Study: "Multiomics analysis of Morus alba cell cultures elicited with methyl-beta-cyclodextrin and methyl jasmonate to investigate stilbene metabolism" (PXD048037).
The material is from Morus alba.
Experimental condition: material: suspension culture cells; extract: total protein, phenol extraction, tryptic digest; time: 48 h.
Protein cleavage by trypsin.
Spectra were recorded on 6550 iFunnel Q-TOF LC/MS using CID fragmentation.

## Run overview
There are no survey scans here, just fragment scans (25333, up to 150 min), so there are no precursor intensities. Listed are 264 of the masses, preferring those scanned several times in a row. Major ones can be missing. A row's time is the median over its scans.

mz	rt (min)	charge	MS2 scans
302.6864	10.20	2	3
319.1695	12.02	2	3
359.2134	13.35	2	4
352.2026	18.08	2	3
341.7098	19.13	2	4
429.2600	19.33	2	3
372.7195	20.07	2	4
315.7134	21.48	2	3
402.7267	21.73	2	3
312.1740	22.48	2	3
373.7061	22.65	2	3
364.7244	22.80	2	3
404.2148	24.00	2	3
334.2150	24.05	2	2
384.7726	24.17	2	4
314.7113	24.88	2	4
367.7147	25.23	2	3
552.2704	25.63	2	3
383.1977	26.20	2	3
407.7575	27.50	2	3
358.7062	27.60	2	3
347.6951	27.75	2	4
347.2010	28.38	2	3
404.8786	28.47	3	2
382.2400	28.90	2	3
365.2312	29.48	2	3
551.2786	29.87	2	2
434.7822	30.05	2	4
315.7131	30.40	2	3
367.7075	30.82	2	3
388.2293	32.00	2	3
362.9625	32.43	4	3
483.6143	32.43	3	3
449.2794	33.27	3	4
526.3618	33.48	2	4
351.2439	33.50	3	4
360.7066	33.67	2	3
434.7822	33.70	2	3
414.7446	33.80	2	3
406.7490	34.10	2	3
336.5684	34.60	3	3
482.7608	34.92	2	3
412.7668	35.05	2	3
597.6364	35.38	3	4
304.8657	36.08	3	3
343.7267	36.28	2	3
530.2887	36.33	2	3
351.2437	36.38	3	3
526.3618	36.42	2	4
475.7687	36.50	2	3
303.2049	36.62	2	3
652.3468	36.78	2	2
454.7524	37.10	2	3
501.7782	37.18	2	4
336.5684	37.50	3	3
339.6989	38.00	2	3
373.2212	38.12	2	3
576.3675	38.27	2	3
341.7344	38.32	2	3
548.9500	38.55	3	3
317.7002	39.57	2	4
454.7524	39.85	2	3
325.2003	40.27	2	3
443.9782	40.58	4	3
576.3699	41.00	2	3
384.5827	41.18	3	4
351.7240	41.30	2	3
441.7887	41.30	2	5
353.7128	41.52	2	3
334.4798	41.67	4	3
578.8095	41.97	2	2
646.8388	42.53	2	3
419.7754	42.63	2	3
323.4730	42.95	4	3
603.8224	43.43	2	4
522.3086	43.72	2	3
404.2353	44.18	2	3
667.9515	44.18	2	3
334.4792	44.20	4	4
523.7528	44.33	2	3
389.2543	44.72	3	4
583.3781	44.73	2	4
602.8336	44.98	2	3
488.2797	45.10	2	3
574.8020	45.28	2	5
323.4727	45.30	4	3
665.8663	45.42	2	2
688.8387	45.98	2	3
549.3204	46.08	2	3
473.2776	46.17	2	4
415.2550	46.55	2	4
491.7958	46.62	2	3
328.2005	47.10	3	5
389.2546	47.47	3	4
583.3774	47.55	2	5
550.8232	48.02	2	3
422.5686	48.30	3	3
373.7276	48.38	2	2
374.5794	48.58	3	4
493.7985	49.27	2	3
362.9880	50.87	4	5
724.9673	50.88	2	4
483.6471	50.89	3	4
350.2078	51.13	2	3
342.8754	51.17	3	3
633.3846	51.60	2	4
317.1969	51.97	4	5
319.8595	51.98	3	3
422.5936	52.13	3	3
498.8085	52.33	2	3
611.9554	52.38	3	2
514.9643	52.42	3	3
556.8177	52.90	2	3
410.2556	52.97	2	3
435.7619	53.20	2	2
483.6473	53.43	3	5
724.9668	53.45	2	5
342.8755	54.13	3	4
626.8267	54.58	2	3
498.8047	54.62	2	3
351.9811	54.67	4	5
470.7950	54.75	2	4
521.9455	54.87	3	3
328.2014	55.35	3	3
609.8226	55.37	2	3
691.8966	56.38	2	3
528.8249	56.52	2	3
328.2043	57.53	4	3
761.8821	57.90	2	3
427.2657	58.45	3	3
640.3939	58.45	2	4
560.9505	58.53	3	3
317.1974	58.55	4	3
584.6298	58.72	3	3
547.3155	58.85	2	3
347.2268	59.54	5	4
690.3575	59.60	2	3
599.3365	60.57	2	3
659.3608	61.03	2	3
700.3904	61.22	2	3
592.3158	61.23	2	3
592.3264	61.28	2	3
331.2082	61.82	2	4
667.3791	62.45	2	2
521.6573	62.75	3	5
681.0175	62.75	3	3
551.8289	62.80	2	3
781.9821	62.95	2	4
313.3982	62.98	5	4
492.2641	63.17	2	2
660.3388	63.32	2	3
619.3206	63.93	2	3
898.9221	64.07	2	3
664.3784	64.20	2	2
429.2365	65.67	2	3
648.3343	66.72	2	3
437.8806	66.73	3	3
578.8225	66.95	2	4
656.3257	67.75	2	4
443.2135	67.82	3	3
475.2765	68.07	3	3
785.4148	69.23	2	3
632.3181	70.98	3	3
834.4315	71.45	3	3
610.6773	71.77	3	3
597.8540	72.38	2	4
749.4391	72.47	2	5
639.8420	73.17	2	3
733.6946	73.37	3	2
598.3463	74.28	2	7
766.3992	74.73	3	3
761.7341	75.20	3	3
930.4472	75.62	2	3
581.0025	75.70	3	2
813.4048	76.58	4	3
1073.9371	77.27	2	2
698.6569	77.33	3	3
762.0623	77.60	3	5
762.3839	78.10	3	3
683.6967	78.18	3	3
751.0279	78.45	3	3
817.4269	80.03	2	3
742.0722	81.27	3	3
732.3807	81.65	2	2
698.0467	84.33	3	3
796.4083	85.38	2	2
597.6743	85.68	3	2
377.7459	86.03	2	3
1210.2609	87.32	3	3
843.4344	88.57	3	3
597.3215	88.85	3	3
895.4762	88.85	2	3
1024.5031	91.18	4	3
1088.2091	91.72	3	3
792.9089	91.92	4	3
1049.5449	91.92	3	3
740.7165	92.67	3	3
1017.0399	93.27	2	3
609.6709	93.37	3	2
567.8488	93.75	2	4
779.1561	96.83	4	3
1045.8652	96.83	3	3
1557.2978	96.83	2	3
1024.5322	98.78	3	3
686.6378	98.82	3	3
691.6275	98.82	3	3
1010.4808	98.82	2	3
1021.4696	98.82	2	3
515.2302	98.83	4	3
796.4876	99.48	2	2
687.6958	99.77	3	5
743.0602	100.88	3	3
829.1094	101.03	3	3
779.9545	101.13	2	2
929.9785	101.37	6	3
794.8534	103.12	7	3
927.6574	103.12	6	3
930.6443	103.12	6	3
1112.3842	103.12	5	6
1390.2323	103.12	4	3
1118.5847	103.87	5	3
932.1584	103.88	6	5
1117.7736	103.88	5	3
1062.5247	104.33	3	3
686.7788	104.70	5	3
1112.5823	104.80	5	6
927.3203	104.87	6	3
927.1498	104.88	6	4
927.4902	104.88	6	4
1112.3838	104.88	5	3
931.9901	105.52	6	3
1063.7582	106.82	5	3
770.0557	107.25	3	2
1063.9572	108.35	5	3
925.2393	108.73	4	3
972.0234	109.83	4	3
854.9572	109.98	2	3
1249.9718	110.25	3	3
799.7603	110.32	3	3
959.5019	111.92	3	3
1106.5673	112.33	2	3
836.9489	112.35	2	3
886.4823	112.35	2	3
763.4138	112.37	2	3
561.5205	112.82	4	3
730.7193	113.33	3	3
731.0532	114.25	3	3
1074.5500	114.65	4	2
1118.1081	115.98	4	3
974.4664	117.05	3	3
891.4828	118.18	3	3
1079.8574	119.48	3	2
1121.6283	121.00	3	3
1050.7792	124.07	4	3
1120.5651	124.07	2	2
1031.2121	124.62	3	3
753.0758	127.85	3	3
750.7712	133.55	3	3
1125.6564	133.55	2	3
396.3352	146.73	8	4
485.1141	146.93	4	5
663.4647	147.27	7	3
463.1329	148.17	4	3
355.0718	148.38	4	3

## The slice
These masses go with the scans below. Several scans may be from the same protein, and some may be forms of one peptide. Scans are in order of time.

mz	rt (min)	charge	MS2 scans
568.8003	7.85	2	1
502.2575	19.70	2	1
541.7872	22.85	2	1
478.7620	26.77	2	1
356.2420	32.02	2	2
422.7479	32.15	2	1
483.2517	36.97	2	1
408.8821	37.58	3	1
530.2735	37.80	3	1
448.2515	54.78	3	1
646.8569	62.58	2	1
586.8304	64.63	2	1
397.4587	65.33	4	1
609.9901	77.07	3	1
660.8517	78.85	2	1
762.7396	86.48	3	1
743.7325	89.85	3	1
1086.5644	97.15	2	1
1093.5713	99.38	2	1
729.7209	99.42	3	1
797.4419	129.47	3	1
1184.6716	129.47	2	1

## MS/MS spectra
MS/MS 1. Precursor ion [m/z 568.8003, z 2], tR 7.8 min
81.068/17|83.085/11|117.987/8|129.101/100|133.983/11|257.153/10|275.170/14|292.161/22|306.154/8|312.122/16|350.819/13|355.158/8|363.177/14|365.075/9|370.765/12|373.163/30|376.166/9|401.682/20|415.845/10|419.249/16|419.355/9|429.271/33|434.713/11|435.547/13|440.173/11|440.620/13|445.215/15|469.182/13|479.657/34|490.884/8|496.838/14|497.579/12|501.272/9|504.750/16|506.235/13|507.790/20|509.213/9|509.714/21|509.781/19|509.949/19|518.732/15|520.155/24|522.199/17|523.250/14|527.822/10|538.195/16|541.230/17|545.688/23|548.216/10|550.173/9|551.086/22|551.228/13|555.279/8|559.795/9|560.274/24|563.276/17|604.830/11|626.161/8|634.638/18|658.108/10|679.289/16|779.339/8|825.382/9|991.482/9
ID: KFDDKEVQK
Estimated probability: 90%
Ion assignments:
81.068/17 <?>|83.085/11 <?>|117.987/8 <?>|129.101/100 <y1-18>|133.983/11 <?>|257.153/10 <?>|275.170/14 <y2>|292.161/22 <?>|306.154/8 <?>|312.122/16 <?>|350.819/13 <?>|355.158/8 <?>|363.177/14 <?>|365.075/9 <?>|370.765/12 <?>|373.163/30 <?>|376.166/9 <?>|401.682/20 <?>|415.845/10 <?>|419.249/16 <?>|419.355/9 <?>|429.271/33 <?>|434.713/11 <?>|435.547/13 <?>|440.173/11 <?>|440.620/13 <?>|445.215/15 <?>|469.182/13 <?>|479.657/34 <?>|490.884/8 <?>|496.838/14 <?>|497.579/12 <?>|501.272/9 <?>|504.750/16 <y8(2+)>|506.235/13 <?>|507.790/20 <?>|509.213/9 <?>|509.714/21 <?>|509.781/19 <?>|509.949/19 <?>|518.732/15 <?>|520.155/24 <?>|522.199/17 <?>|523.250/14 <?>|527.822/10 <?>|538.195/16 <?>|541.230/17 <?>|545.688/23 <?>|548.216/10 <?>|550.173/9 <?>|551.086/22 <?>|551.228/13 <?>|555.279/8 <?>|559.795/9 <p-18(2+)>|560.274/24 <?>|563.276/17 <?>|604.830/11 <?>|626.161/8 <?>|634.638/18 <?>|658.108/10 <?>|679.289/16 <?>|779.339/8 <?>|825.382/9 <?>|991.482/9 <y8-17>

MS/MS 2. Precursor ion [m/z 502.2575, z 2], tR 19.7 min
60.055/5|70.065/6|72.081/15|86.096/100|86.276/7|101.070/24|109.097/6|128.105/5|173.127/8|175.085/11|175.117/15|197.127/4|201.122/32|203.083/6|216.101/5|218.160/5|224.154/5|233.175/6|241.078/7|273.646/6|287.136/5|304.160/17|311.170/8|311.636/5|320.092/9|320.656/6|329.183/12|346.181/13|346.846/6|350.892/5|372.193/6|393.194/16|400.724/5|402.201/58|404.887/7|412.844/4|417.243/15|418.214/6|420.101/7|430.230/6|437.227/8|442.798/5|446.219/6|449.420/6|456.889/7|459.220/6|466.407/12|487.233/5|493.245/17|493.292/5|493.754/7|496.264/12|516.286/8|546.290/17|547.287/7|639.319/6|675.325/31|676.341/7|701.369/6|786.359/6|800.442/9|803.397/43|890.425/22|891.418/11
ID: LSQEEIER
Estimated probability: 99%
Ion assignments:
60.055/5 <?>|70.065/6 <?>|72.081/15 <?>|86.096/100 <imm L/I>|86.276/7 <?>|101.070/24 <imm Q>|109.097/6 <?>|128.105/5 <?>|173.127/8 <a2>|175.085/11 <?>|175.117/15 <y1>|197.127/4 <?>|201.122/32 <b2>|203.083/6 <?>|216.101/5 <?>|218.160/5 <?>|224.154/5 <?>|233.175/6 <?>|241.078/7 <?>|273.646/6 <y4(2+)>|287.136/5 <y2-17>|304.160/17 <y2>|311.170/8 <b3-18>|311.636/5 <?>|320.092/9 <?>|320.656/6 <?>|329.183/12 <b3>|346.181/13 <?>|346.846/6 <?>|350.892/5 <?>|372.193/6 <?>|393.194/16 <y6-18(2+)>|400.724/5 <?>|402.201/58 <y6(2+)>|404.887/7 <?>|412.844/4 <?>|417.243/15 <y3>|418.214/6 <?>|420.101/7 <?>|430.230/6 <?>|437.227/8 <?>|442.798/5 <?>|446.219/6 <?>|449.420/6 <?>|456.889/7 <?>|459.220/6 <?>|466.407/12 <?>|487.233/5 <?>|493.245/17 <p-18(2+)>|493.292/5 <?>|493.754/7 <?>|496.264/12 <?>|516.286/8 <?>|546.290/17 <y4>|547.287/7 <?>|639.319/6 <?>|675.325/31 <y5>|676.341/7 <?>|701.369/6 <?>|786.359/6 <y6-17>|800.442/9 <?>|803.397/43 <y6>|890.425/22 <y7>|891.418/11 <?>

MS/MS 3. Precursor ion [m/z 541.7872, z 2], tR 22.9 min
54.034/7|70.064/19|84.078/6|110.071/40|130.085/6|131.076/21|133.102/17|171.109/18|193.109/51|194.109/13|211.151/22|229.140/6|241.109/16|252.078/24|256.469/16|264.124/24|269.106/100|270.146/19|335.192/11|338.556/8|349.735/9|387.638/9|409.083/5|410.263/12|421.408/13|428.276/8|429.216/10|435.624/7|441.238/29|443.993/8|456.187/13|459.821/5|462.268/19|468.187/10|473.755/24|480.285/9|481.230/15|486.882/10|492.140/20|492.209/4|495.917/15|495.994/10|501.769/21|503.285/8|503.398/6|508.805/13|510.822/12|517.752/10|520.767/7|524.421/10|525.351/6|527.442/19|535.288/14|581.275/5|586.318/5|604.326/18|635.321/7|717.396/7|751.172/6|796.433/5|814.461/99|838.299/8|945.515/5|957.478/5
ID: HMPLTPATSK
Estimated probability: 98%
Ion assignments:
54.034/7 <?>|70.064/19 <imm P>|84.078/6 <?>|110.071/40 <imm H>|130.085/6 <y1-17>|131.076/21 <?>|133.102/17 <?>|171.109/18 <?>|193.109/51 <?>|194.109/13 <?>|211.151/22 <?>|229.140/6 <?>|241.109/16 <a2>|252.078/24 <?>|256.469/16 <?>|264.124/24 <?>|269.106/100 <b2>|270.146/19 <TPA internal>|335.192/11 <y3>|338.556/8 <?>|349.735/9 <?>|387.638/9 <?>|409.083/5 <?>|410.263/12 <?>|421.408/13 <?>|428.276/8 <?>|429.216/10 <?>|435.624/7 <?>|441.238/29 <?>|443.993/8 <?>|456.187/13 <?>|459.821/5 <?>|462.268/19 <?>|468.187/10 <?>|473.755/24 <?>|480.285/9 <?>|481.230/15 <?>|486.882/10 <?>|492.140/20 <?>|492.209/4 <?>|495.917/15 <?>|495.994/10 <?>|501.769/21 <?>|503.285/8 <y5>|503.398/6 <?>|508.805/13 <?>|510.822/12 <?>|517.752/10 <?>|520.767/7 <?>|524.421/10 <?>|525.351/6 <?>|527.442/19 <?>|535.288/14 <?>|581.275/5 <?>|586.318/5 <y6-18>|604.326/18 <y6>|635.321/7 <?>|717.396/7 <?>|751.172/6 <?>|796.433/5 <?>|814.461/99 <y8>|838.299/8 <?>|945.515/5 <y9>|957.478/5 <?>

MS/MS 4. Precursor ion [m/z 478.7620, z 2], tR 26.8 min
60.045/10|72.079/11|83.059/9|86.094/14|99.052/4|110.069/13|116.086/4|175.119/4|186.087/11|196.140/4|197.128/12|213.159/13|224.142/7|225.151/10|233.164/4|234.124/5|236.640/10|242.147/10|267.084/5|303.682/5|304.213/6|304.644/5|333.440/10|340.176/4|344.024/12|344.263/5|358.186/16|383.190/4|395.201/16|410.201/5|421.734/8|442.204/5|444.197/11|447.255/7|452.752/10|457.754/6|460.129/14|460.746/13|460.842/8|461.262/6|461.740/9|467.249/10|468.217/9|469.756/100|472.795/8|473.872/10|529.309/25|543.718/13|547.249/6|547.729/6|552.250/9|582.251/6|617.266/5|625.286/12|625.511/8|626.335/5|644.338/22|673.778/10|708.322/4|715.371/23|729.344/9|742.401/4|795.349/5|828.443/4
ID: QLADGPSIR
Estimated probability: 99%
Ion assignments:
60.045/10 <imm S>|72.079/11 <?>|83.059/9 <?>|86.094/14 <imm L/I>|99.052/4 <?>|110.069/13 <?>|116.086/4 <?>|175.119/4 <y1>|186.087/11 <?>|196.140/4 <?>|197.128/12 <?>|213.159/13 <?>|224.142/7 <b2-18>|225.151/10 <?>|233.164/4 <?>|234.124/5 <?>|236.640/10 <?>|242.147/10 <b2>|267.084/5 <?>|303.682/5 <?>|304.213/6 <?>|304.644/5 <?>|333.440/10 <?>|340.176/4 <?>|344.024/12 <?>|344.263/5 <?>|358.186/16 <y7(2+)>|383.190/4 <?>|395.201/16 <?>|410.201/5 <b4-18>|421.734/8 <?>|442.204/5 <?>|444.197/11 <?>|447.255/7 <?>|452.752/10 <?>|457.754/6 <?>|460.129/14 <?>|460.746/13 <?>|460.842/8 <?>|461.262/6 <?>|461.740/9 <?>|467.249/10 <?>|468.217/9 <b5-17>|469.756/100 <p-18(2+)>|472.795/8 <?>|473.872/10 <?>|529.309/25 <y5>|543.718/13 <?>|547.249/6 <?>|547.729/6 <?>|552.250/9 <?>|582.251/6 <?>|617.266/5 <?>|625.286/12 <?>|625.511/8 <?>|626.335/5 <y6-18>|644.338/22 <y6>|673.778/10 <?>|708.322/4 <?>|715.371/23 <y7>|729.344/9 <?>|742.401/4 <?>|795.349/5 <?>|828.443/4 <y8>

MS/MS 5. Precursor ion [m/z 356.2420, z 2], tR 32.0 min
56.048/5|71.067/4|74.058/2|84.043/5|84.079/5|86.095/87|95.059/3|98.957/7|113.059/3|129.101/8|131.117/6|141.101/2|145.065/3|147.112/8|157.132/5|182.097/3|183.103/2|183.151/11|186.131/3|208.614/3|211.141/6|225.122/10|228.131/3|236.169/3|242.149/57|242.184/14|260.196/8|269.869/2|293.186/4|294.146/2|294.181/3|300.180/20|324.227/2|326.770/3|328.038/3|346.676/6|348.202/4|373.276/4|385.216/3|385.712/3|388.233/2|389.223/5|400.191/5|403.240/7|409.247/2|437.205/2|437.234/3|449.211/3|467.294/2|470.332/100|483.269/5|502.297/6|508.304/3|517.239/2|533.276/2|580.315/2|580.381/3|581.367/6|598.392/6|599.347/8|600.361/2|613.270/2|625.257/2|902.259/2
ID: not identified

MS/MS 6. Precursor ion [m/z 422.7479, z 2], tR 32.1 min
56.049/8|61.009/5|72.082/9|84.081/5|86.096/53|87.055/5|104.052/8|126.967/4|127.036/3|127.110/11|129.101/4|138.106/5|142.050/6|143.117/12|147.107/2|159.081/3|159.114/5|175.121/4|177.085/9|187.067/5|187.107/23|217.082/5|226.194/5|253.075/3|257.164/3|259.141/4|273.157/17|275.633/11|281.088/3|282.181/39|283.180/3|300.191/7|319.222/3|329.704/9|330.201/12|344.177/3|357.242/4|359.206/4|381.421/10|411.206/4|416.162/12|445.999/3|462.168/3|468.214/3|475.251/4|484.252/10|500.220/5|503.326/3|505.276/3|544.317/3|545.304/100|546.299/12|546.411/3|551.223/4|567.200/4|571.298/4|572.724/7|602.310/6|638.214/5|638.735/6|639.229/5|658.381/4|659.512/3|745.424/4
ID: VSIPSSVR
Estimated probability: 40%
Alternative assignments: other (confidence 60%)
Ion assignments:
56.049/8 <?>|61.009/5 <?>|72.082/9 <imm V>|84.081/5 <?>|86.096/53 <imm L/I>|87.055/5 <?>|104.052/8 <?>|126.967/4 <?>|127.036/3 <?>|127.110/11 <?>|129.101/4 <?>|138.106/5 <?>|142.050/6 <?>|143.117/12 <?>|147.107/2 <?>|159.081/3 <?>|159.114/5 <a2>|175.121/4 <y1>|177.085/9 <?>|187.067/5 <?>|187.107/23 <b2>|217.082/5 <?>|226.194/5 <?>|253.075/3 <?>|257.164/3 <y2-17>|259.141/4 <?>|273.157/17 <y5(2+)>|275.633/11 <?>|281.088/3 <?>|282.181/39 <b3-18>|283.180/3 <?>|300.191/7 <b3>|319.222/3 <?>|329.704/9 <y6(2+)>|330.201/12 <?>|344.177/3 <?>|357.242/4 <?>|359.206/4 <?>|381.421/10 <?>|411.206/4 <?>|416.162/12 <?>|445.999/3 <?>|462.168/3 <?>|468.214/3 <?>|475.251/4 <?>|484.252/10 <?>|500.220/5 <?>|503.326/3 <?>|505.276/3 <?>|544.317/3 <?>|545.304/100 <y5>|546.299/12 <?>|546.411/3 <?>|551.223/4 <?>|567.200/4 <?>|571.298/4 <b6>|572.724/7 <?>|602.310/6 <?>|638.214/5 <?>|638.735/6 <?>|639.229/5 <?>|658.381/4 <y6>|659.512/3 <?>|745.424/4 <y7>

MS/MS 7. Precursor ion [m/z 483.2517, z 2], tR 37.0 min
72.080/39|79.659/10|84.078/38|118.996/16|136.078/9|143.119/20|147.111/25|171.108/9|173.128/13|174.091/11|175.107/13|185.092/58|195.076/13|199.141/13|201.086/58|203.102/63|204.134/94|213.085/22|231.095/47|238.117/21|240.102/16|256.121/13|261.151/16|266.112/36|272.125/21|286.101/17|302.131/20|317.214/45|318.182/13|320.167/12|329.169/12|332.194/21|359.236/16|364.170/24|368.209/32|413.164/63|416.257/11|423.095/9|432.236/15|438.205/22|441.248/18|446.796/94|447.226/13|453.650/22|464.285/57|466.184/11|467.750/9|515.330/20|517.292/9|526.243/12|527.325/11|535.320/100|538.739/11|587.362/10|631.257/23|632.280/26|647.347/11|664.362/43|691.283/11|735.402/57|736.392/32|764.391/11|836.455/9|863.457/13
ID: ETAEAFLGK
Estimated probability: 99%
Ion assignments:
72.080/39 <?>|79.659/10 <?>|84.078/38 <?>|118.996/16 <?>|136.078/9 <?>|143.119/20 <?>|147.111/25 <y1>|171.108/9 <?>|173.128/13 <?>|174.091/11 <?>|175.107/13 <?>|185.092/58 <?>|195.076/13 <?>|199.141/13 <?>|201.086/58 <AE internal>|203.102/63 <a2>|204.134/94 <y2>|213.085/22 <b2-18>|231.095/47 <b2>|238.117/21 <?>|240.102/16 <?>|256.121/13 <?>|261.151/16 <?>|266.112/36 <?>|272.125/21 <AEA internal>|286.101/17 <?>|302.131/20 <b3>|317.214/45 <y3>|318.182/13 <?>|320.167/12 <?>|329.169/12 <?>|332.194/21 <AFL internal>|359.236/16 <?>|364.170/24 <?>|368.209/32 <y7(2+)>|413.164/63 <b4-18>|416.257/11 <?>|423.095/9 <?>|432.236/15 <?>|438.205/22 <?>|441.248/18 <?>|446.796/94 <?>|447.226/13 <?>|453.650/22 <?>|464.285/57 <y4>|466.184/11 <?>|467.750/9 <?>|515.330/20 <?>|517.292/9 <?>|526.243/12 <?>|527.325/11 <?>|535.320/100 <y5>|538.739/11 <?>|587.362/10 <?>|631.257/23 <b6-18>|632.280/26 <?>|647.347/11 <y6-17>|664.362/43 <y6>|691.283/11 <?>|735.402/57 <y7>|736.392/32 <?>|764.391/11 <?>|836.455/9 <y8>|863.457/13 <?>

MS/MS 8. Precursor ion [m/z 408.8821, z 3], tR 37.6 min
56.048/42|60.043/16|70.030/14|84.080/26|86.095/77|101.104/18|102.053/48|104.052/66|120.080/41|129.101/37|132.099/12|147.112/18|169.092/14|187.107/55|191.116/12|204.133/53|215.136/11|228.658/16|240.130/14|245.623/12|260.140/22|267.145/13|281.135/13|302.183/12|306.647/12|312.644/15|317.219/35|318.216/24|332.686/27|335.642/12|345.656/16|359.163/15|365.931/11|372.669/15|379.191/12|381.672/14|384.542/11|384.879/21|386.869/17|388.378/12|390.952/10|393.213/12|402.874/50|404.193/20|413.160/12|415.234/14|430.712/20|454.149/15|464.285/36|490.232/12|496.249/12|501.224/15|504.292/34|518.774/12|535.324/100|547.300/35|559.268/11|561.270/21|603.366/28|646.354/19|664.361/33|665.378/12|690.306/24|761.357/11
Against scan 7, the neutral mass is about 259.14 Da heavier. Recurring here: that scan's y1, y2, y3, y4, y5 and y6. Shifted by that mass: that scan's b2 to 490.232 (b4 here), b3 to 561.270 (b5 here).
ID: MKETAEAFLGK
Estimated probability: 99%
Ion assignments:
56.048/42 <?>|60.043/16 <?>|70.030/14 <?>|84.080/26 <imm K-17>|86.095/77 <imm L/I>|101.104/18 <?>|102.053/48 <imm E>|104.052/66 <imm M>|120.080/41 <imm F>|129.101/37 <y1-18>|132.099/12 <?>|147.112/18 <y1>|169.092/14 <?>|187.107/55 <y2-17>|191.116/12 <?>|204.133/53 <y2>|215.136/11 <?>|228.658/16 <?>|240.130/14 <?>|245.623/12 <b4(2+)>|260.140/22 <b2>|267.145/13 <?>|281.135/13 <b5(2+)>|302.183/12 <?>|306.647/12 <?>|312.644/15 <?>|317.219/35 <y3>|318.216/24 <?>|332.686/27 <y6(2+)>|335.642/12 <?>|345.656/16 <b6(2+)>|359.163/15 <?>|365.931/11 <?>|372.669/15 <b7-17(2+)>|379.191/12 <?>|381.672/14 <?>|384.542/11 <?>|384.879/21 <?>|386.869/17 <?>|388.378/12 <?>|390.952/10 <?>|393.213/12 <?>|402.874/50 <p-18(3+)>|404.193/20 <?>|413.160/12 <?>|415.234/14 <?>|430.712/20 <?>|454.149/15 <?>|464.285/36 <y4>|490.232/12 <b4>|496.249/12 <?>|501.224/15 <?>|504.292/34 <?>|518.774/12 <?>|535.324/100 <y5>|547.300/35 <y10(2+)>|559.268/11 <?>|561.270/21 <b5>|603.366/28 <?>|646.354/19 <y6-18>|664.361/33 <y6>|665.378/12 <?>|690.306/24 <b6>|761.357/11 <b7>

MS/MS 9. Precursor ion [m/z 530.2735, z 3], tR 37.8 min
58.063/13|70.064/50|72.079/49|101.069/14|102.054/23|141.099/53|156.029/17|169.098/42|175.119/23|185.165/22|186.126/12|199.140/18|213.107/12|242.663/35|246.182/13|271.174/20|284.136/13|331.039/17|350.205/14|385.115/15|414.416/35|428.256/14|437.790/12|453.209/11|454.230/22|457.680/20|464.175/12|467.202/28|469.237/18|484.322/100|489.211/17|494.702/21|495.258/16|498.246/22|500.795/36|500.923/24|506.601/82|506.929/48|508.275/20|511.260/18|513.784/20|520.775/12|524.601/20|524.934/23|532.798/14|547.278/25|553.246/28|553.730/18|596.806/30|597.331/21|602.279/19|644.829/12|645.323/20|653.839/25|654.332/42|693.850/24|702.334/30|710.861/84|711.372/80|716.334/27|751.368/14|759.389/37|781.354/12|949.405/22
ID: APNNVSVEGSQPVIR with a sodium ion in place of a proton (+21.982 Da); the site is not settled
Estimated probability: 90%
Ion assignments:
58.063/13 <?>|70.064/50 <imm P>|72.079/49 <imm V>|101.069/14 <?>|102.054/23 <?>|141.099/53 <?>|156.029/17 <?>|169.098/42 <b2>|175.119/23 <y1>|185.165/22 <?>|186.126/12 <?>|199.140/18 <?>|213.107/12 <?>|242.663/35 <y4(2+)>|246.182/13 <?>|271.174/20 <y2-17>|284.136/13 <?>|331.039/17 <?>|350.205/14 <y6(2+)>|385.115/15 <?>|414.416/35 <?>|428.256/14 <?>|437.790/12 <?>|453.209/11 <?>|454.230/22 <y8(2+)>|457.680/20 <?>|464.175/12 <?>|467.202/28 <?>|469.237/18 <?>|484.322/100 <y4>|489.211/17 <?>|494.702/21 <?>|495.258/16 <y9-17(2+)>|498.246/22 <?>|500.795/36 <?>|500.923/24 <?>|506.601/82 <?>|506.929/48 <?>|508.275/20 <?>|511.260/18 <?>|513.784/20 <?>|520.775/12 <?>|524.601/20 <p-17(3+)>|524.934/23 <p-17(3+) 13C>|532.798/14 <?>|547.278/25 <y10(2+)>|553.246/28 <?>|553.730/18 <?>|596.806/30 <?>|597.331/21 <?>|602.279/19 <?>|644.829/12 <y12-18(2+)>|645.323/20 <y12-17(2+)>|653.839/25 <y12(2+)>|654.332/42 <?>|693.850/24 <?>|702.334/30 <y13-17(2+)>|710.861/84 <y13(2+)>|711.372/80 <?>|716.334/27 <?>|751.368/14 <?>|759.389/37 <y14(2+)>|781.354/12 <?>|949.405/22 <?>

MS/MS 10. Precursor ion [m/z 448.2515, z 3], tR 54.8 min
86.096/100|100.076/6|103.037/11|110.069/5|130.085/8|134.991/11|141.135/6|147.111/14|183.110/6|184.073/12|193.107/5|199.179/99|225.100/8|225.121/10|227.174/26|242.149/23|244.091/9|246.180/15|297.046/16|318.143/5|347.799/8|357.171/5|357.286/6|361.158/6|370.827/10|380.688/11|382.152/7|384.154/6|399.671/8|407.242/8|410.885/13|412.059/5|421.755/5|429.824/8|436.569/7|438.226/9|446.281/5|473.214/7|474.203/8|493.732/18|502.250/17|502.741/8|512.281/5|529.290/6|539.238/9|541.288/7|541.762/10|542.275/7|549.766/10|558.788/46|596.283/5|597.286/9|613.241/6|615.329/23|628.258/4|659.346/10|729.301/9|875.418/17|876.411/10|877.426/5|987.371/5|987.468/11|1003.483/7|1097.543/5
ID: LLLQDTFHEVK
Estimated probability: 99%
Ion assignments:
86.096/100 <imm L/I>|100.076/6 <?>|103.037/11 <?>|110.069/5 <imm H>|130.085/8 <y1-17>|134.991/11 <?>|141.135/6 <?>|147.111/14 <y1>|183.110/6 <?>|184.073/12 <?>|193.107/5 <?>|199.179/99 <a2>|225.100/8 <?>|225.121/10 <?>|227.174/26 <b2>|242.149/23 <LQ internal>|244.091/9 <QD internal>|246.180/15 <y2>|297.046/16 <?>|318.143/5 <?>|347.799/8 <?>|357.171/5 <?>|357.286/6 <?>|361.158/6 <?>|370.827/10 <?>|380.688/11 <?>|382.152/7 <?>|384.154/6 <?>|399.671/8 <?>|407.242/8 <?>|410.885/13 <?>|412.059/5 <?>|421.755/5 <?>|429.824/8 <?>|436.569/7 <?>|438.226/9 <?>|446.281/5 <?>|473.214/7 <?>|474.203/8 <?>|493.732/18 <y8-17(2+)>|502.250/17 <y8(2+)>|502.741/8 <?>|512.281/5 <y4>|529.290/6 <?>|539.238/9 <?>|541.288/7 <?>|541.762/10 <?>|542.275/7 <?>|549.766/10 <?>|558.788/46 <y9(2+)>|596.283/5 <?>|597.286/9 <?>|613.241/6 <?>|615.329/23 <y10(2+)>|628.258/4 <?>|659.346/10 <y5>|729.301/9 <?>|875.418/17 <y7>|876.411/10 <?>|877.426/5 <?>|987.371/5 <?>|987.468/11 <?>|1003.483/7 <y8>|1097.543/5 <b9>

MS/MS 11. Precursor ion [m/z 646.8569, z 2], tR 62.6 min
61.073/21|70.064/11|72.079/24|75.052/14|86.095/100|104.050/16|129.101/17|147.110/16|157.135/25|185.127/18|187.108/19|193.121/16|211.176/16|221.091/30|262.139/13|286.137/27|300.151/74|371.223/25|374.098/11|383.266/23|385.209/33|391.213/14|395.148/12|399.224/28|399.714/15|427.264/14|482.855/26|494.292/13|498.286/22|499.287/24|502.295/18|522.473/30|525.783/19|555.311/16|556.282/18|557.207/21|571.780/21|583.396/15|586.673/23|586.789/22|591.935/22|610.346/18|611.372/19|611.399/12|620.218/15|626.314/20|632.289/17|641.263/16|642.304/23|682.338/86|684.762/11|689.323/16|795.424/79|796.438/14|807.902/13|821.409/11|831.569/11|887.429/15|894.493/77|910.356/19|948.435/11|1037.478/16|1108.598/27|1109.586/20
ID: LADVVLGYDSLK
Estimated probability: 99%
Ion assignments:
61.073/21 <?>|70.064/11 <?>|72.079/24 <imm V>|75.052/14 <?>|86.095/100 <imm L/I>|104.050/16 <?>|129.101/17 <y1-18>|147.110/16 <y1>|157.135/25 <a2>|185.127/18 <b2>|187.108/19 <?>|193.121/16 <?>|211.176/16 <?>|221.091/30 <?>|262.139/13 <?>|286.137/27 <ADV internal>|300.151/74 <b3>|371.223/25 <?>|374.098/11 <?>|383.266/23 <?>|385.209/33 <ADVV internal>|391.213/14 <?>|395.148/12 <?>|399.224/28 <b4>|399.714/15 <?>|427.264/14 <?>|482.855/26 <?>|494.292/13 <?>|498.286/22 <b5>|499.287/24 <?>|502.295/18 <?>|522.473/30 <?>|525.783/19 <?>|555.311/16 <?>|556.282/18 <?>|557.207/21 <?>|571.780/21 <?>|583.396/15 <?>|586.673/23 <?>|586.789/22 <?>|591.935/22 <?>|610.346/18 <?>|611.372/19 <b6>|611.399/12 <?>|620.218/15 <?>|626.314/20 <?>|632.289/17 <?>|641.263/16 <?>|642.304/23 <?>|682.338/86 <y6>|684.762/11 <?>|689.323/16 <?>|795.424/79 <y7>|796.438/14 <?>|807.902/13 <?>|821.409/11 <?>|831.569/11 <?>|887.429/15 <?>|894.493/77 <y8>|910.356/19 <?>|948.435/11 <?>|1037.478/16 <?>|1108.598/27 <y10>|1109.586/20 <?>

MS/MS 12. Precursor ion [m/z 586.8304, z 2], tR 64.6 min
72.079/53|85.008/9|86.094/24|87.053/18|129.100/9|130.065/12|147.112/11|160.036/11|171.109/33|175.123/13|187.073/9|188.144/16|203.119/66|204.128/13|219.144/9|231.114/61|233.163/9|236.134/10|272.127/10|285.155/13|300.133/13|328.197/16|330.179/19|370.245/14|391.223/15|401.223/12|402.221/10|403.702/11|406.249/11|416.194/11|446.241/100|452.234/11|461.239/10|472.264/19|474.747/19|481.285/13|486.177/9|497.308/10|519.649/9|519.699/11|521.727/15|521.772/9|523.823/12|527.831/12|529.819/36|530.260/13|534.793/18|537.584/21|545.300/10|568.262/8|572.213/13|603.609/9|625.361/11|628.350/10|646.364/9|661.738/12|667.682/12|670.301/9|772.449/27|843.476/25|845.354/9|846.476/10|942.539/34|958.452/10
ID: VMVANLVPAMK
Estimated probability: 99%
Ion assignments:
72.079/53 <imm V>|85.008/9 <?>|86.094/24 <imm L/I>|87.053/18 <?>|129.100/9 <y1-18>|130.065/12 <?>|147.112/11 <y1>|160.036/11 <?>|171.109/33 <?>|175.123/13 <?>|187.073/9 <?>|188.144/16 <?>|203.119/66 <a2>|204.128/13 <?>|219.144/9 <?>|231.114/61 <b2>|233.163/9 <?>|236.134/10 <?>|272.127/10 <?>|285.155/13 <VAN internal>|300.133/13 <?>|328.197/16 <?>|330.179/19 <b3>|370.245/14 <?>|391.223/15 <?>|401.223/12 <b4>|402.221/10 <?>|403.702/11 <?>|406.249/11 <?>|416.194/11 <MVAN internal>|446.241/100 <y4>|452.234/11 <?>|461.239/10 <?>|472.264/19 <?>|474.747/19 <?>|481.285/13 <?>|486.177/9 <?>|497.308/10 <?>|519.649/9 <?>|519.699/11 <?>|521.727/15 <?>|521.772/9 <?>|523.823/12 <?>|527.831/12 <?>|529.819/36 <?>|530.260/13 <?>|534.793/18 <?>|537.584/21 <?>|545.300/10 <?>|568.262/8 <?>|572.213/13 <?>|603.609/9 <?>|625.361/11 <?>|628.350/10 <b6>|646.364/9 <?>|661.738/12 <?>|667.682/12 <?>|670.301/9 <?>|772.449/27 <y7>|843.476/25 <y8>|845.354/9 <?>|846.476/10 <?>|942.539/34 <y9>|958.452/10 <?>

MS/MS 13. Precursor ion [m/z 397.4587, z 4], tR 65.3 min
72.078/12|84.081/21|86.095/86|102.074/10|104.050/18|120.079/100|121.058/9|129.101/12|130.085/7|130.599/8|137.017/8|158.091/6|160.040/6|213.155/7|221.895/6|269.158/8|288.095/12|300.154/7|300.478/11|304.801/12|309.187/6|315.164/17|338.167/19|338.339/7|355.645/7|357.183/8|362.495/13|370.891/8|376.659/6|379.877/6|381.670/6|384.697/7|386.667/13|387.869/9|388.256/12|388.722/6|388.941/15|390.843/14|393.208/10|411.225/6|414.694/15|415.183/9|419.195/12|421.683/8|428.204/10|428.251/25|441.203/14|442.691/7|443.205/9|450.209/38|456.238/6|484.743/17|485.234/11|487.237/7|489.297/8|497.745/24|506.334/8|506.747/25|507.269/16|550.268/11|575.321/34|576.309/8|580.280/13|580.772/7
ID: VTNFILADHVSKEN
Estimated probability: 80%
Alternative assignments: other (confidence 20%)
Ion assignments:
72.078/12 <imm V>|84.081/21 <imm K-17>|86.095/86 <imm L/I>|102.074/10 <?>|104.050/18 <?>|120.079/100 <imm F>|121.058/9 <?>|129.101/12 <?>|130.085/7 <?>|130.599/8 <?>|137.017/8 <?>|158.091/6 <?>|160.040/6 <?>|213.155/7 <?>|221.895/6 <?>|269.158/8 <?>|288.095/12 <?>|300.154/7 <LAD internal>|300.478/11 <y8(3+)>|304.801/12 <?>|309.187/6 <?>|315.164/17 <b3>|338.167/19 <y9(3+)>|338.339/7 <?>|355.645/7 <?>|357.183/8 <y6(2+)>|362.495/13 <?>|370.891/8 <?>|376.659/6 <?>|379.877/6 <?>|381.670/6 <?>|384.697/7 <?>|386.667/13 <?>|387.869/9 <?>|388.256/12 <?>|388.722/6 <?>|388.941/15 <?>|390.843/14 <?>|393.208/10 <p-17(4+)>|411.225/6 <?>|414.694/15 <y7(2+)>|415.183/9 <?>|419.195/12 <?>|421.683/8 <?>|428.204/10 <?>|428.251/25 <?>|441.203/14 <y8-18(2+)>|442.691/7 <?>|443.205/9 <?>|450.209/38 <y8(2+)>|456.238/6 <?>|484.743/17 <?>|485.234/11 <?>|487.237/7 <?>|489.297/8 <?>|497.745/24 <b9-17(2+)>|506.334/8 <?>|506.747/25 <y9(2+)>|507.269/16 <?>|550.268/11 <?>|575.321/34 <b5>|576.309/8 <y5>|580.280/13 <?>|580.772/7 <?>

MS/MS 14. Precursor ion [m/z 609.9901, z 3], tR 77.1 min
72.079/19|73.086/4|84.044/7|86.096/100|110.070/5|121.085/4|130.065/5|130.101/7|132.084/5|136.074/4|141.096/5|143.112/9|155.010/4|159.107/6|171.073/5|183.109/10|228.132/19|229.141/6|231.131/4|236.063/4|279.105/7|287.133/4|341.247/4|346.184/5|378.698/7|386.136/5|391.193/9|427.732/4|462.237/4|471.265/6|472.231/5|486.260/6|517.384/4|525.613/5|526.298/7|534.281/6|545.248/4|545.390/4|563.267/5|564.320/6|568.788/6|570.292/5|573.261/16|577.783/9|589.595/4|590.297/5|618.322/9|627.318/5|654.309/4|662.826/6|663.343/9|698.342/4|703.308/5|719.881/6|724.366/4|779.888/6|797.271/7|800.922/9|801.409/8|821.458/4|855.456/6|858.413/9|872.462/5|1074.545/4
ID: INYIAVGNEVIHWGDK
Estimated probability: 90%
Ion assignments:
72.079/19 <imm V>|73.086/4 <?>|84.044/7 <imm E-18>|86.096/100 <imm L/I>|110.070/5 <imm H>|121.085/4 <?>|130.065/5 <?>|130.101/7 <?>|132.084/5 <?>|136.074/4 <imm Y>|141.096/5 <?>|143.112/9 <?>|155.010/4 <?>|159.107/6 <?>|171.073/5 <?>|183.109/10 <?>|228.132/19 <b2>|229.141/6 <?>|231.131/4 <?>|236.063/4 <?>|279.105/7 <?>|287.133/4 <?>|341.247/4 <?>|346.184/5 <?>|378.698/7 <?>|386.136/5 <?>|391.193/9 <b3>|427.732/4 <y7(2+)>|462.237/4 <NYIA internal>|471.265/6 <?>|472.231/5 <?>|486.260/6 <?>|517.384/4 <?>|525.613/5 <?>|526.298/7 <?>|534.281/6 <?>|545.248/4 <?>|545.390/4 <?>|563.267/5 <?>|564.320/6 <?>|568.788/6 <y10-18(2+)>|570.292/5 <?>|573.261/16 <?>|577.783/9 <y10(2+)>|589.595/4 <?>|590.297/5 <?>|618.322/9 <y11-18(2+)>|627.318/5 <y11(2+)>|654.309/4 <?>|662.826/6 <y12(2+)>|663.343/9 <?>|698.342/4 <?>|703.308/5 <?>|719.881/6 <?>|724.366/4 <?>|779.888/6 <?>|797.271/7 <?>|800.922/9 <y14(2+)>|801.409/8 <?>|821.458/4 <?>|855.456/6 <?>|858.413/9 <?>|872.462/5 <?>|1074.545/4 <?>

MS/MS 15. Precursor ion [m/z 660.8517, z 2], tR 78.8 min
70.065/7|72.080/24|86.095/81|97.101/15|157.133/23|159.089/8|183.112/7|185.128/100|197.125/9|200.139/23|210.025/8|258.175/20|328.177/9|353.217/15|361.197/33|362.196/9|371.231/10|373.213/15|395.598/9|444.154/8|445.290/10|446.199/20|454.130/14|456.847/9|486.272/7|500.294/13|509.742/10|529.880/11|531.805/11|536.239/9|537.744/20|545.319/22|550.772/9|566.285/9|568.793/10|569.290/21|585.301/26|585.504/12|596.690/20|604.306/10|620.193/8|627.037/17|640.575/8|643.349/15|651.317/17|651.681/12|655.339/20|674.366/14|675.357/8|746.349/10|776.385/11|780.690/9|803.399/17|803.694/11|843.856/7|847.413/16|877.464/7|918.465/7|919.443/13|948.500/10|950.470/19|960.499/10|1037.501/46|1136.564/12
ID: LAVSFEEALWR
Estimated probability: 99%
Ion assignments:
70.065/7 <?>|72.080/24 <imm V>|86.095/81 <imm L/I>|97.101/15 <?>|157.133/23 <a2>|159.089/8 <imm W>|183.112/7 <?>|185.128/100 <b2>|197.125/9 <?>|200.139/23 <?>|210.025/8 <?>|258.175/20 <?>|328.177/9 <?>|353.217/15 <b4-18>|361.197/33 <y2>|362.196/9 <?>|371.231/10 <b4>|373.213/15 <?>|395.598/9 <?>|444.154/8 <?>|445.290/10 <?>|446.199/20 <?>|454.130/14 <?>|456.847/9 <?>|486.272/7 <?>|500.294/13 <b5-18>|509.742/10 <?>|529.880/11 <?>|531.805/11 <?>|536.239/9 <?>|537.744/20 <?>|545.319/22 <y4>|550.772/9 <?>|566.285/9 <?>|568.793/10 <y9(2+)>|569.290/21 <?>|585.301/26 <?>|585.504/12 <?>|596.690/20 <?>|604.306/10 <y10(2+)>|620.193/8 <?>|627.037/17 <?>|640.575/8 <?>|643.349/15 <?>|651.317/17 <?>|651.681/12 <?>|655.339/20 <?>|674.366/14 <y5>|675.357/8 <?>|746.349/10 <?>|776.385/11 <b7>|780.690/9 <?>|803.399/17 <y6>|803.694/11 <?>|843.856/7 <?>|847.413/16 <b8>|877.464/7 <?>|918.465/7 <?>|919.443/13 <?>|948.500/10 <?>|950.470/19 <y7>|960.499/10 <b9>|1037.501/46 <y8>|1136.564/12 <y9>

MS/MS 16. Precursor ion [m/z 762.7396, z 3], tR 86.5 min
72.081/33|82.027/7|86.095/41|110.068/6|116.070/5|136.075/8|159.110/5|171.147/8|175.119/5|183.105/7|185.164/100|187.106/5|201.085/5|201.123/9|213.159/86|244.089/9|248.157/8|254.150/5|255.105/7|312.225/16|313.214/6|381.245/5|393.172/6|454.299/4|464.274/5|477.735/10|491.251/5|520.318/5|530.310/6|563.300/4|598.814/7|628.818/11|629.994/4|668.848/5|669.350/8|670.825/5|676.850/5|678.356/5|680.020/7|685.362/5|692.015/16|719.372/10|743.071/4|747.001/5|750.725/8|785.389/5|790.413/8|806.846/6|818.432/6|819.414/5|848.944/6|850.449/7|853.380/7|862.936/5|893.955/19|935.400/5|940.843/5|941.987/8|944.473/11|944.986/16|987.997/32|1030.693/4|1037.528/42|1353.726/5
ID: LVVSTSC(+57.02)SLLHTAVDLVNETK
Estimated probability: 99%
Ion assignments:
72.081/33 <imm V>|82.027/7 <?>|86.095/41 <imm L/I>|110.068/6 <imm H>|116.070/5 <y2-17(2+)>|136.075/8 <?>|159.110/5 <?>|171.147/8 <?>|175.119/5 <?>|183.105/7 <?>|185.164/100 <a2>|187.106/5 <VS internal>|201.085/5 <?>|201.123/9 <SL internal>|213.159/86 <b2>|244.089/9 <?>|248.157/8 <y2>|254.150/5 <?>|255.105/7 <?>|312.225/16 <b3>|313.214/6 <?>|381.245/5 <b4-18>|393.172/6 <?>|454.299/4 <?>|464.274/5 <?>|477.735/10 <?>|491.251/5 <y4>|520.318/5 <?>|530.310/6 <?>|563.300/4 <?>|598.814/7 <?>|628.818/11 <?>|629.994/4 <?>|668.848/5 <?>|669.350/8 <?>|670.825/5 <?>|676.850/5 <?>|678.356/5 <?>|680.020/7 <?>|685.362/5 <b13(2+)>|692.015/16 <?>|719.372/10 <?>|743.071/4 <?>|747.001/5 <?>|750.725/8 <?>|785.389/5 <?>|790.413/8 <?>|806.846/6 <?>|818.432/6 <y7>|819.414/5 <?>|848.944/6 <b16(2+)>|850.449/7 <y15(2+)>|853.380/7 <?>|862.936/5 <?>|893.955/19 <y16(2+)>|935.400/5 <?>|940.843/5 <?>|941.987/8 <?>|944.473/11 <y17(2+)>|944.986/16 <?>|987.997/32 <y18(2+)>|1030.693/4 <?>|1037.528/42 <y19(2+)>|1353.726/5 <?>

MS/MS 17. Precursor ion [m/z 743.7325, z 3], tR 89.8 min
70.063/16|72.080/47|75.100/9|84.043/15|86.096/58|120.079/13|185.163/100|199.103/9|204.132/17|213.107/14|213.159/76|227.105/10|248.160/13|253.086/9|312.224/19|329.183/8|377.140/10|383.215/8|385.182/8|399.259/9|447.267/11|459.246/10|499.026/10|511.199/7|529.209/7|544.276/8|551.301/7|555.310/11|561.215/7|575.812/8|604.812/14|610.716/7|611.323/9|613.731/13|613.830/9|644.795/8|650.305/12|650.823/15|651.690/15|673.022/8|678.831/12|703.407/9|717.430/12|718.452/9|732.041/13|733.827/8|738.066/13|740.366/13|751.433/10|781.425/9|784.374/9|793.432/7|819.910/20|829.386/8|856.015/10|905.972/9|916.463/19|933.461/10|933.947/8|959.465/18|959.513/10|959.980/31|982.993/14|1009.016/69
ID: LVVSTSCSLLHTAVDLVNETK
Estimated probability: 40%
Alternative assignments: other (confidence 60%)
Ion assignments:
70.063/16 <?>|72.080/47 <imm V>|75.100/9 <?>|84.043/15 <imm E-18>|86.096/58 <imm L/I>|120.079/13 <?>|185.163/100 <a2>|199.103/9 <?>|204.132/17 <?>|213.107/14 <?>|213.159/76 <b2>|227.105/10 <?>|248.160/13 <y2>|253.086/9 <?>|312.224/19 <b3>|329.183/8 <?>|377.140/10 <?>|383.215/8 <?>|385.182/8 <?>|399.259/9 <b4>|447.267/11 <?>|459.246/10 <y8(2+)>|499.026/10 <?>|511.199/7 <?>|529.209/7 <?>|544.276/8 <?>|551.301/7 <?>|555.310/11 <?>|561.215/7 <?>|575.812/8 <?>|604.812/14 <y11-18(2+)>|610.716/7 <?>|611.323/9 <?>|613.731/13 <?>|613.830/9 <y11(2+)>|644.795/8 <?>|650.305/12 <?>|650.823/15 <?>|651.690/15 <?>|673.022/8 <?>|678.831/12 <?>|703.407/9 <y6>|717.430/12 <?>|718.452/9 <?>|732.041/13 <?>|733.827/8 <?>|738.066/13 <p-17(3+)>|740.366/13 <?>|751.433/10 <?>|781.425/9 <?>|784.374/9 <?>|793.432/7 <?>|819.910/20 <?>|829.386/8 <?>|856.015/10 <?>|905.972/9 <?>|916.463/19 <?>|933.461/10 <?>|933.947/8 <?>|959.465/18 <y18(2+)>|959.513/10 <?>|959.980/31 <?>|982.993/14 <b19-17(2+)>|1009.016/69 <y19(2+)>

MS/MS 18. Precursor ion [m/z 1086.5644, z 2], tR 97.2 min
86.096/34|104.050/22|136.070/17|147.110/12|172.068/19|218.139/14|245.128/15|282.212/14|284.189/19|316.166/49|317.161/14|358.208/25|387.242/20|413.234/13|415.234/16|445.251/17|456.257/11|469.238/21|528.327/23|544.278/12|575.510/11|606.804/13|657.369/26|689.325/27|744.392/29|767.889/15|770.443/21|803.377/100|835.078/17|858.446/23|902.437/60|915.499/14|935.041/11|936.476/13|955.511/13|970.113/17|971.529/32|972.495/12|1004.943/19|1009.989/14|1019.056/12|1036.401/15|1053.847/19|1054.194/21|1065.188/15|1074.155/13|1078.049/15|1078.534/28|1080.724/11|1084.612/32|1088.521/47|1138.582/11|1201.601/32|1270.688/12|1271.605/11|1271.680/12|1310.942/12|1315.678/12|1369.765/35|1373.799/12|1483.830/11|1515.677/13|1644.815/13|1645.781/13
ID: MLAVLESNILWVNPDC(+57.02)GLK
Estimated probability: 99%
Ion assignments:
86.096/34 <imm L/I>|104.050/22 <imm M>|136.070/17 <?>|147.110/12 <y1>|172.068/19 <?>|218.139/14 <?>|245.128/15 <b2>|282.212/14 <?>|284.189/19 <?>|316.166/49 <b3>|317.161/14 <?>|358.208/25 <?>|387.242/20 <a4>|413.234/13 <?>|415.234/16 <b4>|445.251/17 <?>|456.257/11 <?>|469.238/21 <?>|528.327/23 <b5>|544.278/12 <?>|575.510/11 <?>|606.804/13 <?>|657.369/26 <b6>|689.325/27 <y6>|744.392/29 <b7>|767.889/15 <?>|770.443/21 <?>|803.377/100 <y7>|835.078/17 <?>|858.446/23 <b8>|902.437/60 <y8>|915.499/14 <?>|935.041/11 <?>|936.476/13 <?>|955.511/13 <y17-18(2+)>|970.113/17 <?>|971.529/32 <b9>|972.495/12 <?>|1004.943/19 <?>|1009.989/14 <?>|1019.056/12 <?>|1036.401/15 <?>|1053.847/19 <?>|1054.194/21 <?>|1065.188/15 <?>|1074.155/13 <?>|1078.049/15 <p-17(2+)>|1078.534/28 <?>|1080.724/11 <?>|1084.612/32 <b10>|1088.521/47 <y9>|1138.582/11 <?>|1201.601/32 <y10>|1270.688/12 <b11>|1271.605/11 <?>|1271.680/12 <?>|1310.942/12 <?>|1315.678/12 <?>|1369.765/35 <b12>|1373.799/12 <?>|1483.830/11 <?>|1515.677/13 <?>|1644.815/13 <y14>|1645.781/13 <?>

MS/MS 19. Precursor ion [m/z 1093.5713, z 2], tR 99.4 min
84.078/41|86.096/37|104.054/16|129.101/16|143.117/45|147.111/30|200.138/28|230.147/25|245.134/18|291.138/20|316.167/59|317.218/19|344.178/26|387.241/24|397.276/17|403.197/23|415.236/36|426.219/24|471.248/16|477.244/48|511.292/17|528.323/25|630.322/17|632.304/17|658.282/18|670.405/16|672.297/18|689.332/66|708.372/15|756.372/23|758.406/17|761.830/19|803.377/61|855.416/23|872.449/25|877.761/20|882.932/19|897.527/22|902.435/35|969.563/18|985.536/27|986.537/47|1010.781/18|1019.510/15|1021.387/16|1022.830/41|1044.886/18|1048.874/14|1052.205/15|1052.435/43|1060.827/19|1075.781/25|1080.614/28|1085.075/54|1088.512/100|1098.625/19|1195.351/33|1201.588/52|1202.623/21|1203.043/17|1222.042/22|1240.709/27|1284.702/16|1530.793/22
Relative to scan 18, this peptide measures about 14.01 Da heavier. Recurring here: that scan's b4, b5, y1, y6, y7, y8, y9 and y10. Shifted by that mass: scan 18's b7 to 758.406, b8 to 872.449, b9 to 985.536, b10 to 1098.625, b11 to 1284.702.
ID: MLAVLE(+14.02)SNILWVNPDC(+57.02)GLK
Estimated probability: 85%
Alternative assignments: other (confidence 15%)
Ion assignments:
84.078/41 <?>|86.096/37 <imm L/I>|104.054/16 <imm M>|129.101/16 <y1-18>|143.117/45 <?>|147.111/30 <y1>|200.138/28 <?>|230.147/25 <?>|245.134/18 <b2>|291.138/20 <?>|316.167/59 <b3>|317.218/19 <y3>|344.178/26 <LE(+14.02)S internal>|387.241/24 <a4>|397.276/17 <LAVL internal>|403.197/23 <?>|415.236/36 <b4>|426.219/24 <?>|471.248/16 <?>|477.244/48 <y4>|511.292/17 <?>|528.323/25 <b5>|630.322/17 <?>|632.304/17 <?>|658.282/18 <?>|670.405/16 <?>|672.297/18 <y6-17>|689.332/66 <y6>|708.372/15 <?>|756.372/23 <?>|758.406/17 <b7>|761.830/19 <?>|803.377/61 <y7>|855.416/23 <b8-17>|872.449/25 <b8>|877.761/20 <?>|882.932/19 <?>|897.527/22 <?>|902.435/35 <y8>|969.563/18 <?>|985.536/27 <b9>|986.537/47 <?>|1010.781/18 <?>|1019.510/15 <?>|1021.387/16 <?>|1022.830/41 <?>|1044.886/18 <?>|1048.874/14 <?>|1052.205/15 <?>|1052.435/43 <?>|1060.827/19 <?>|1075.781/25 <?>|1080.614/28 <b10-18>|1085.075/54 <p-17(2+)>|1088.512/100 <y9>|1098.625/19 <b10>|1195.351/33 <?>|1201.588/52 <y10>|1202.623/21 <?>|1203.043/17 <?>|1222.042/22 <?>|1240.709/27 <?>|1284.702/16 <b11>|1530.793/22 <?>

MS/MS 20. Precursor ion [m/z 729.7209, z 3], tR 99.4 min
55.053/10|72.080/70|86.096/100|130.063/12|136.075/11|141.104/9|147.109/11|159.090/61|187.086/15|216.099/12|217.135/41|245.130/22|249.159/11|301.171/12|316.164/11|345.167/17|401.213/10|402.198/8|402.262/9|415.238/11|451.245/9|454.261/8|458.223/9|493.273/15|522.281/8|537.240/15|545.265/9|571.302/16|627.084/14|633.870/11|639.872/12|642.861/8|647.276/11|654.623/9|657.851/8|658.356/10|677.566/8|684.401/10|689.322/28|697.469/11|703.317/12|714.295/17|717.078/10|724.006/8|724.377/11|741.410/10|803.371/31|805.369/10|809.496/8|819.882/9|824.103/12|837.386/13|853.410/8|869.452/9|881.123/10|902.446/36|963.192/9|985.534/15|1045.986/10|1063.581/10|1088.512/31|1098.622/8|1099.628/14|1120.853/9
ID: unknown

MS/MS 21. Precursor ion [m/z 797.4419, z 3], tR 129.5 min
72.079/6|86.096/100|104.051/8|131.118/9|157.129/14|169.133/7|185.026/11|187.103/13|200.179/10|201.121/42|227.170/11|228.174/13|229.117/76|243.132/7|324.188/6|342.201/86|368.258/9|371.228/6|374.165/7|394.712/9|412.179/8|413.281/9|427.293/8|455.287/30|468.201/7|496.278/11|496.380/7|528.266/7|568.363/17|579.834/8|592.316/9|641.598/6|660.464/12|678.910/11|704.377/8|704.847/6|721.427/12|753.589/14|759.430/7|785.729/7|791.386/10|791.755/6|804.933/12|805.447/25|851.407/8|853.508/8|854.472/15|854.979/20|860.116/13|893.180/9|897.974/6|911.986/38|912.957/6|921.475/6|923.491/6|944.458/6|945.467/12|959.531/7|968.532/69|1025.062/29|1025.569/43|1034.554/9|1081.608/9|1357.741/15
ID: unassigned

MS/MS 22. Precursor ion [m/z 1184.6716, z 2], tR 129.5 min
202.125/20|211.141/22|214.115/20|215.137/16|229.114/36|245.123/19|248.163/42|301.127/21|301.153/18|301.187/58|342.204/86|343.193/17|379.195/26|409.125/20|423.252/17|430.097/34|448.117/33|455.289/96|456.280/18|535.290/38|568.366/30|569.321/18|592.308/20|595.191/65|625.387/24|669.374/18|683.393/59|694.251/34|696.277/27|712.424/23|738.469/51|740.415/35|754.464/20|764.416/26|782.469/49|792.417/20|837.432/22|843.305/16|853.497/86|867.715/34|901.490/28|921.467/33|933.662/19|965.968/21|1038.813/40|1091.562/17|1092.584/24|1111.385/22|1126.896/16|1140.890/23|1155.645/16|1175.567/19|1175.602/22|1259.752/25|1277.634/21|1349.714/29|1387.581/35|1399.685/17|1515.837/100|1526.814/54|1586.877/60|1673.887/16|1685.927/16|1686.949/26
ID: DILLLDVAPLTLGIETVGGVMTK
Estimated probability: 99%
Ion assignments:
202.125/20 <?>|211.141/22 <PL internal>|214.115/20 <?>|215.137/16 <LT internal>|229.114/36 <b2>|245.123/19 <?>|248.163/42 <y2>|301.127/21 <?>|301.153/18 <?>|301.187/58 <?>|342.204/86 <b3>|343.193/17 <?>|379.195/26 <y3>|409.125/20 <?>|423.252/17 <?>|430.097/34 <?>|448.117/33 <?>|455.289/96 <b4>|456.280/18 <?>|535.290/38 <y5>|568.366/30 <b5>|569.321/18 <?>|592.308/20 <y6>|595.191/65 <?>|625.387/24 <?>|669.374/18 <?>|683.393/59 <b6>|694.251/34 <?>|696.277/27 <?>|712.424/23 <?>|738.469/51 <?>|740.415/35 <?>|754.464/20 <a7>|764.416/26 <?>|782.469/49 <b7>|792.417/20 <y8>|837.432/22 <?>|843.305/16 <?>|853.497/86 <b8>|867.715/34 <?>|901.490/28 <?>|921.467/33 <y9>|933.662/19 <?>|965.968/21 <?>|1038.813/40 <?>|1091.562/17 <y11>|1092.584/24 <?>|1111.385/22 <?>|1126.896/16 <?>|1140.890/23 <?>|1155.645/16 <?>|1175.567/19 <?>|1175.602/22 <?>|1259.752/25 <b12-18>|1277.634/21 <?>|1349.714/29 <?>|1387.581/35 <?>|1399.685/17 <?>|1515.837/100 <y15>|1526.814/54 <?>|1586.877/60 <y16>|1673.887/16 <?>|1685.927/16 <y17>|1686.949/26 <?>

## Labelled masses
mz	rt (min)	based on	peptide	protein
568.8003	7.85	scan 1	KFDDKEVQK	Luminal-binding protein 5 (W9RWI9)
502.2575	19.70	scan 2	LSQEEIER	Luminal-binding protein 5 (W9RWI9)
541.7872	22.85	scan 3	HMPLTPATSK	D-3-phosphoglycerate dehydrogenase (W9S6H0)
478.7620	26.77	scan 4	QLADGPSIR	Aminomethyltransferase (W9RJW9)
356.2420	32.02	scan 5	not assigned	-
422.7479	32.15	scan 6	VSIPSSVR (only a guess)	GBF-interacting protein 1 N-terminal domain-containing protein (W9QMQ8), if the peptide is right
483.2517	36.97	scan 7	ETAEAFLGK	Luminal-binding protein 5 (W9RWI9)
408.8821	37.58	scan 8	MKETAEAFLGK	Luminal-binding protein 5 (W9RWI9)
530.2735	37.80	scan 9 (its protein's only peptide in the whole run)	APNNVSVEGSQPVIR + a sodium ion in place of a proton (+21.982 Da) (site open)	STS10 (rests on one peptide)
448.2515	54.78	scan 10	LLLQDTFHEVK	GBF-interacting protein 1 N-terminal domain-containing protein (W9QMQ8)
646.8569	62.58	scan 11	LADVVLGYDSLK	Aldose 1-epimerase (W9RUZ9)
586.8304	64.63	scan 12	VMVANLVPAMK	glucan endo-1,3-beta-D-glucosidase (W9SDZ3)
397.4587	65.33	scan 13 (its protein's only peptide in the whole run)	VTNFILADHVSKEN (uncertain)	Protein CHLOROPLAST IMPORT APPARATUS 2 (W9SWY4), if the peptide is right (rests on one peptide)
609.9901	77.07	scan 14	INYIAVGNEVIHWGDK	glucan endo-1,3-beta-D-glucosidase (W9SDZ3)
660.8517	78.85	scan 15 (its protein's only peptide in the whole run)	LAVSFEEALWR	Uncharacterized protein (W9RZ32) (rests on one peptide)
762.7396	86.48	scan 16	LVVSTSC(+57.02)SLLHTAVDLVNETK	5-methyltetrahydropteroyltriglutamate--homocysteine S-methyltransferase (W9R640)
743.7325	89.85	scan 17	LVVSTSCSLLHTAVDLVNETK (only a guess)	5-methyltetrahydropteroyltriglutamate--homocysteine S-methyltransferase (W9R640), if the peptide is right
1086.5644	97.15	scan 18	MLAVLESNILWVNPDC(+57.02)GLK	5-methyltetrahydropteroyltriglutamate--homocysteine S-methyltransferase (W9R640)
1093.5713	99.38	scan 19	MLAVLE(+14.02)SNILWVNPDC(+57.02)GLK	5-methyltetrahydropteroyltriglutamate--homocysteine S-methyltransferase (W9R640)
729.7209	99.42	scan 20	not assigned	-
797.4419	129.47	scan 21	not assigned	-
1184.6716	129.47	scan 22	DILLLDVAPLTLGIETVGGVMTK	Luminal-binding protein 5 (W9RWI9)

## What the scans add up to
- Scans 1, 2, 7, 8 and 22: 5 peptides of Luminal-binding protein 5 (L484_007819, W9RWI9, Morus notabilis). These scans cover residues 109-117, 160-170, 422-444 and 542-549 of its 667 residues.
- Scans 12 and 14: 2 peptides of glucan endo-1,3-beta-D-glucosidase (L484_000349, W9SDZ3, Morus notabilis). These scans cover residues 140-166 of its 186 residues.
- Scans 16, 18 and 19: 2 peptides of 5-methyltetrahydropteroyltriglutamate--homocysteine S-methyltransferase (L484_009365, W9R640, Morus notabilis). These scans cover residues 322-342 and 718-736 of its 765 residues. Scan 17 may belong here too.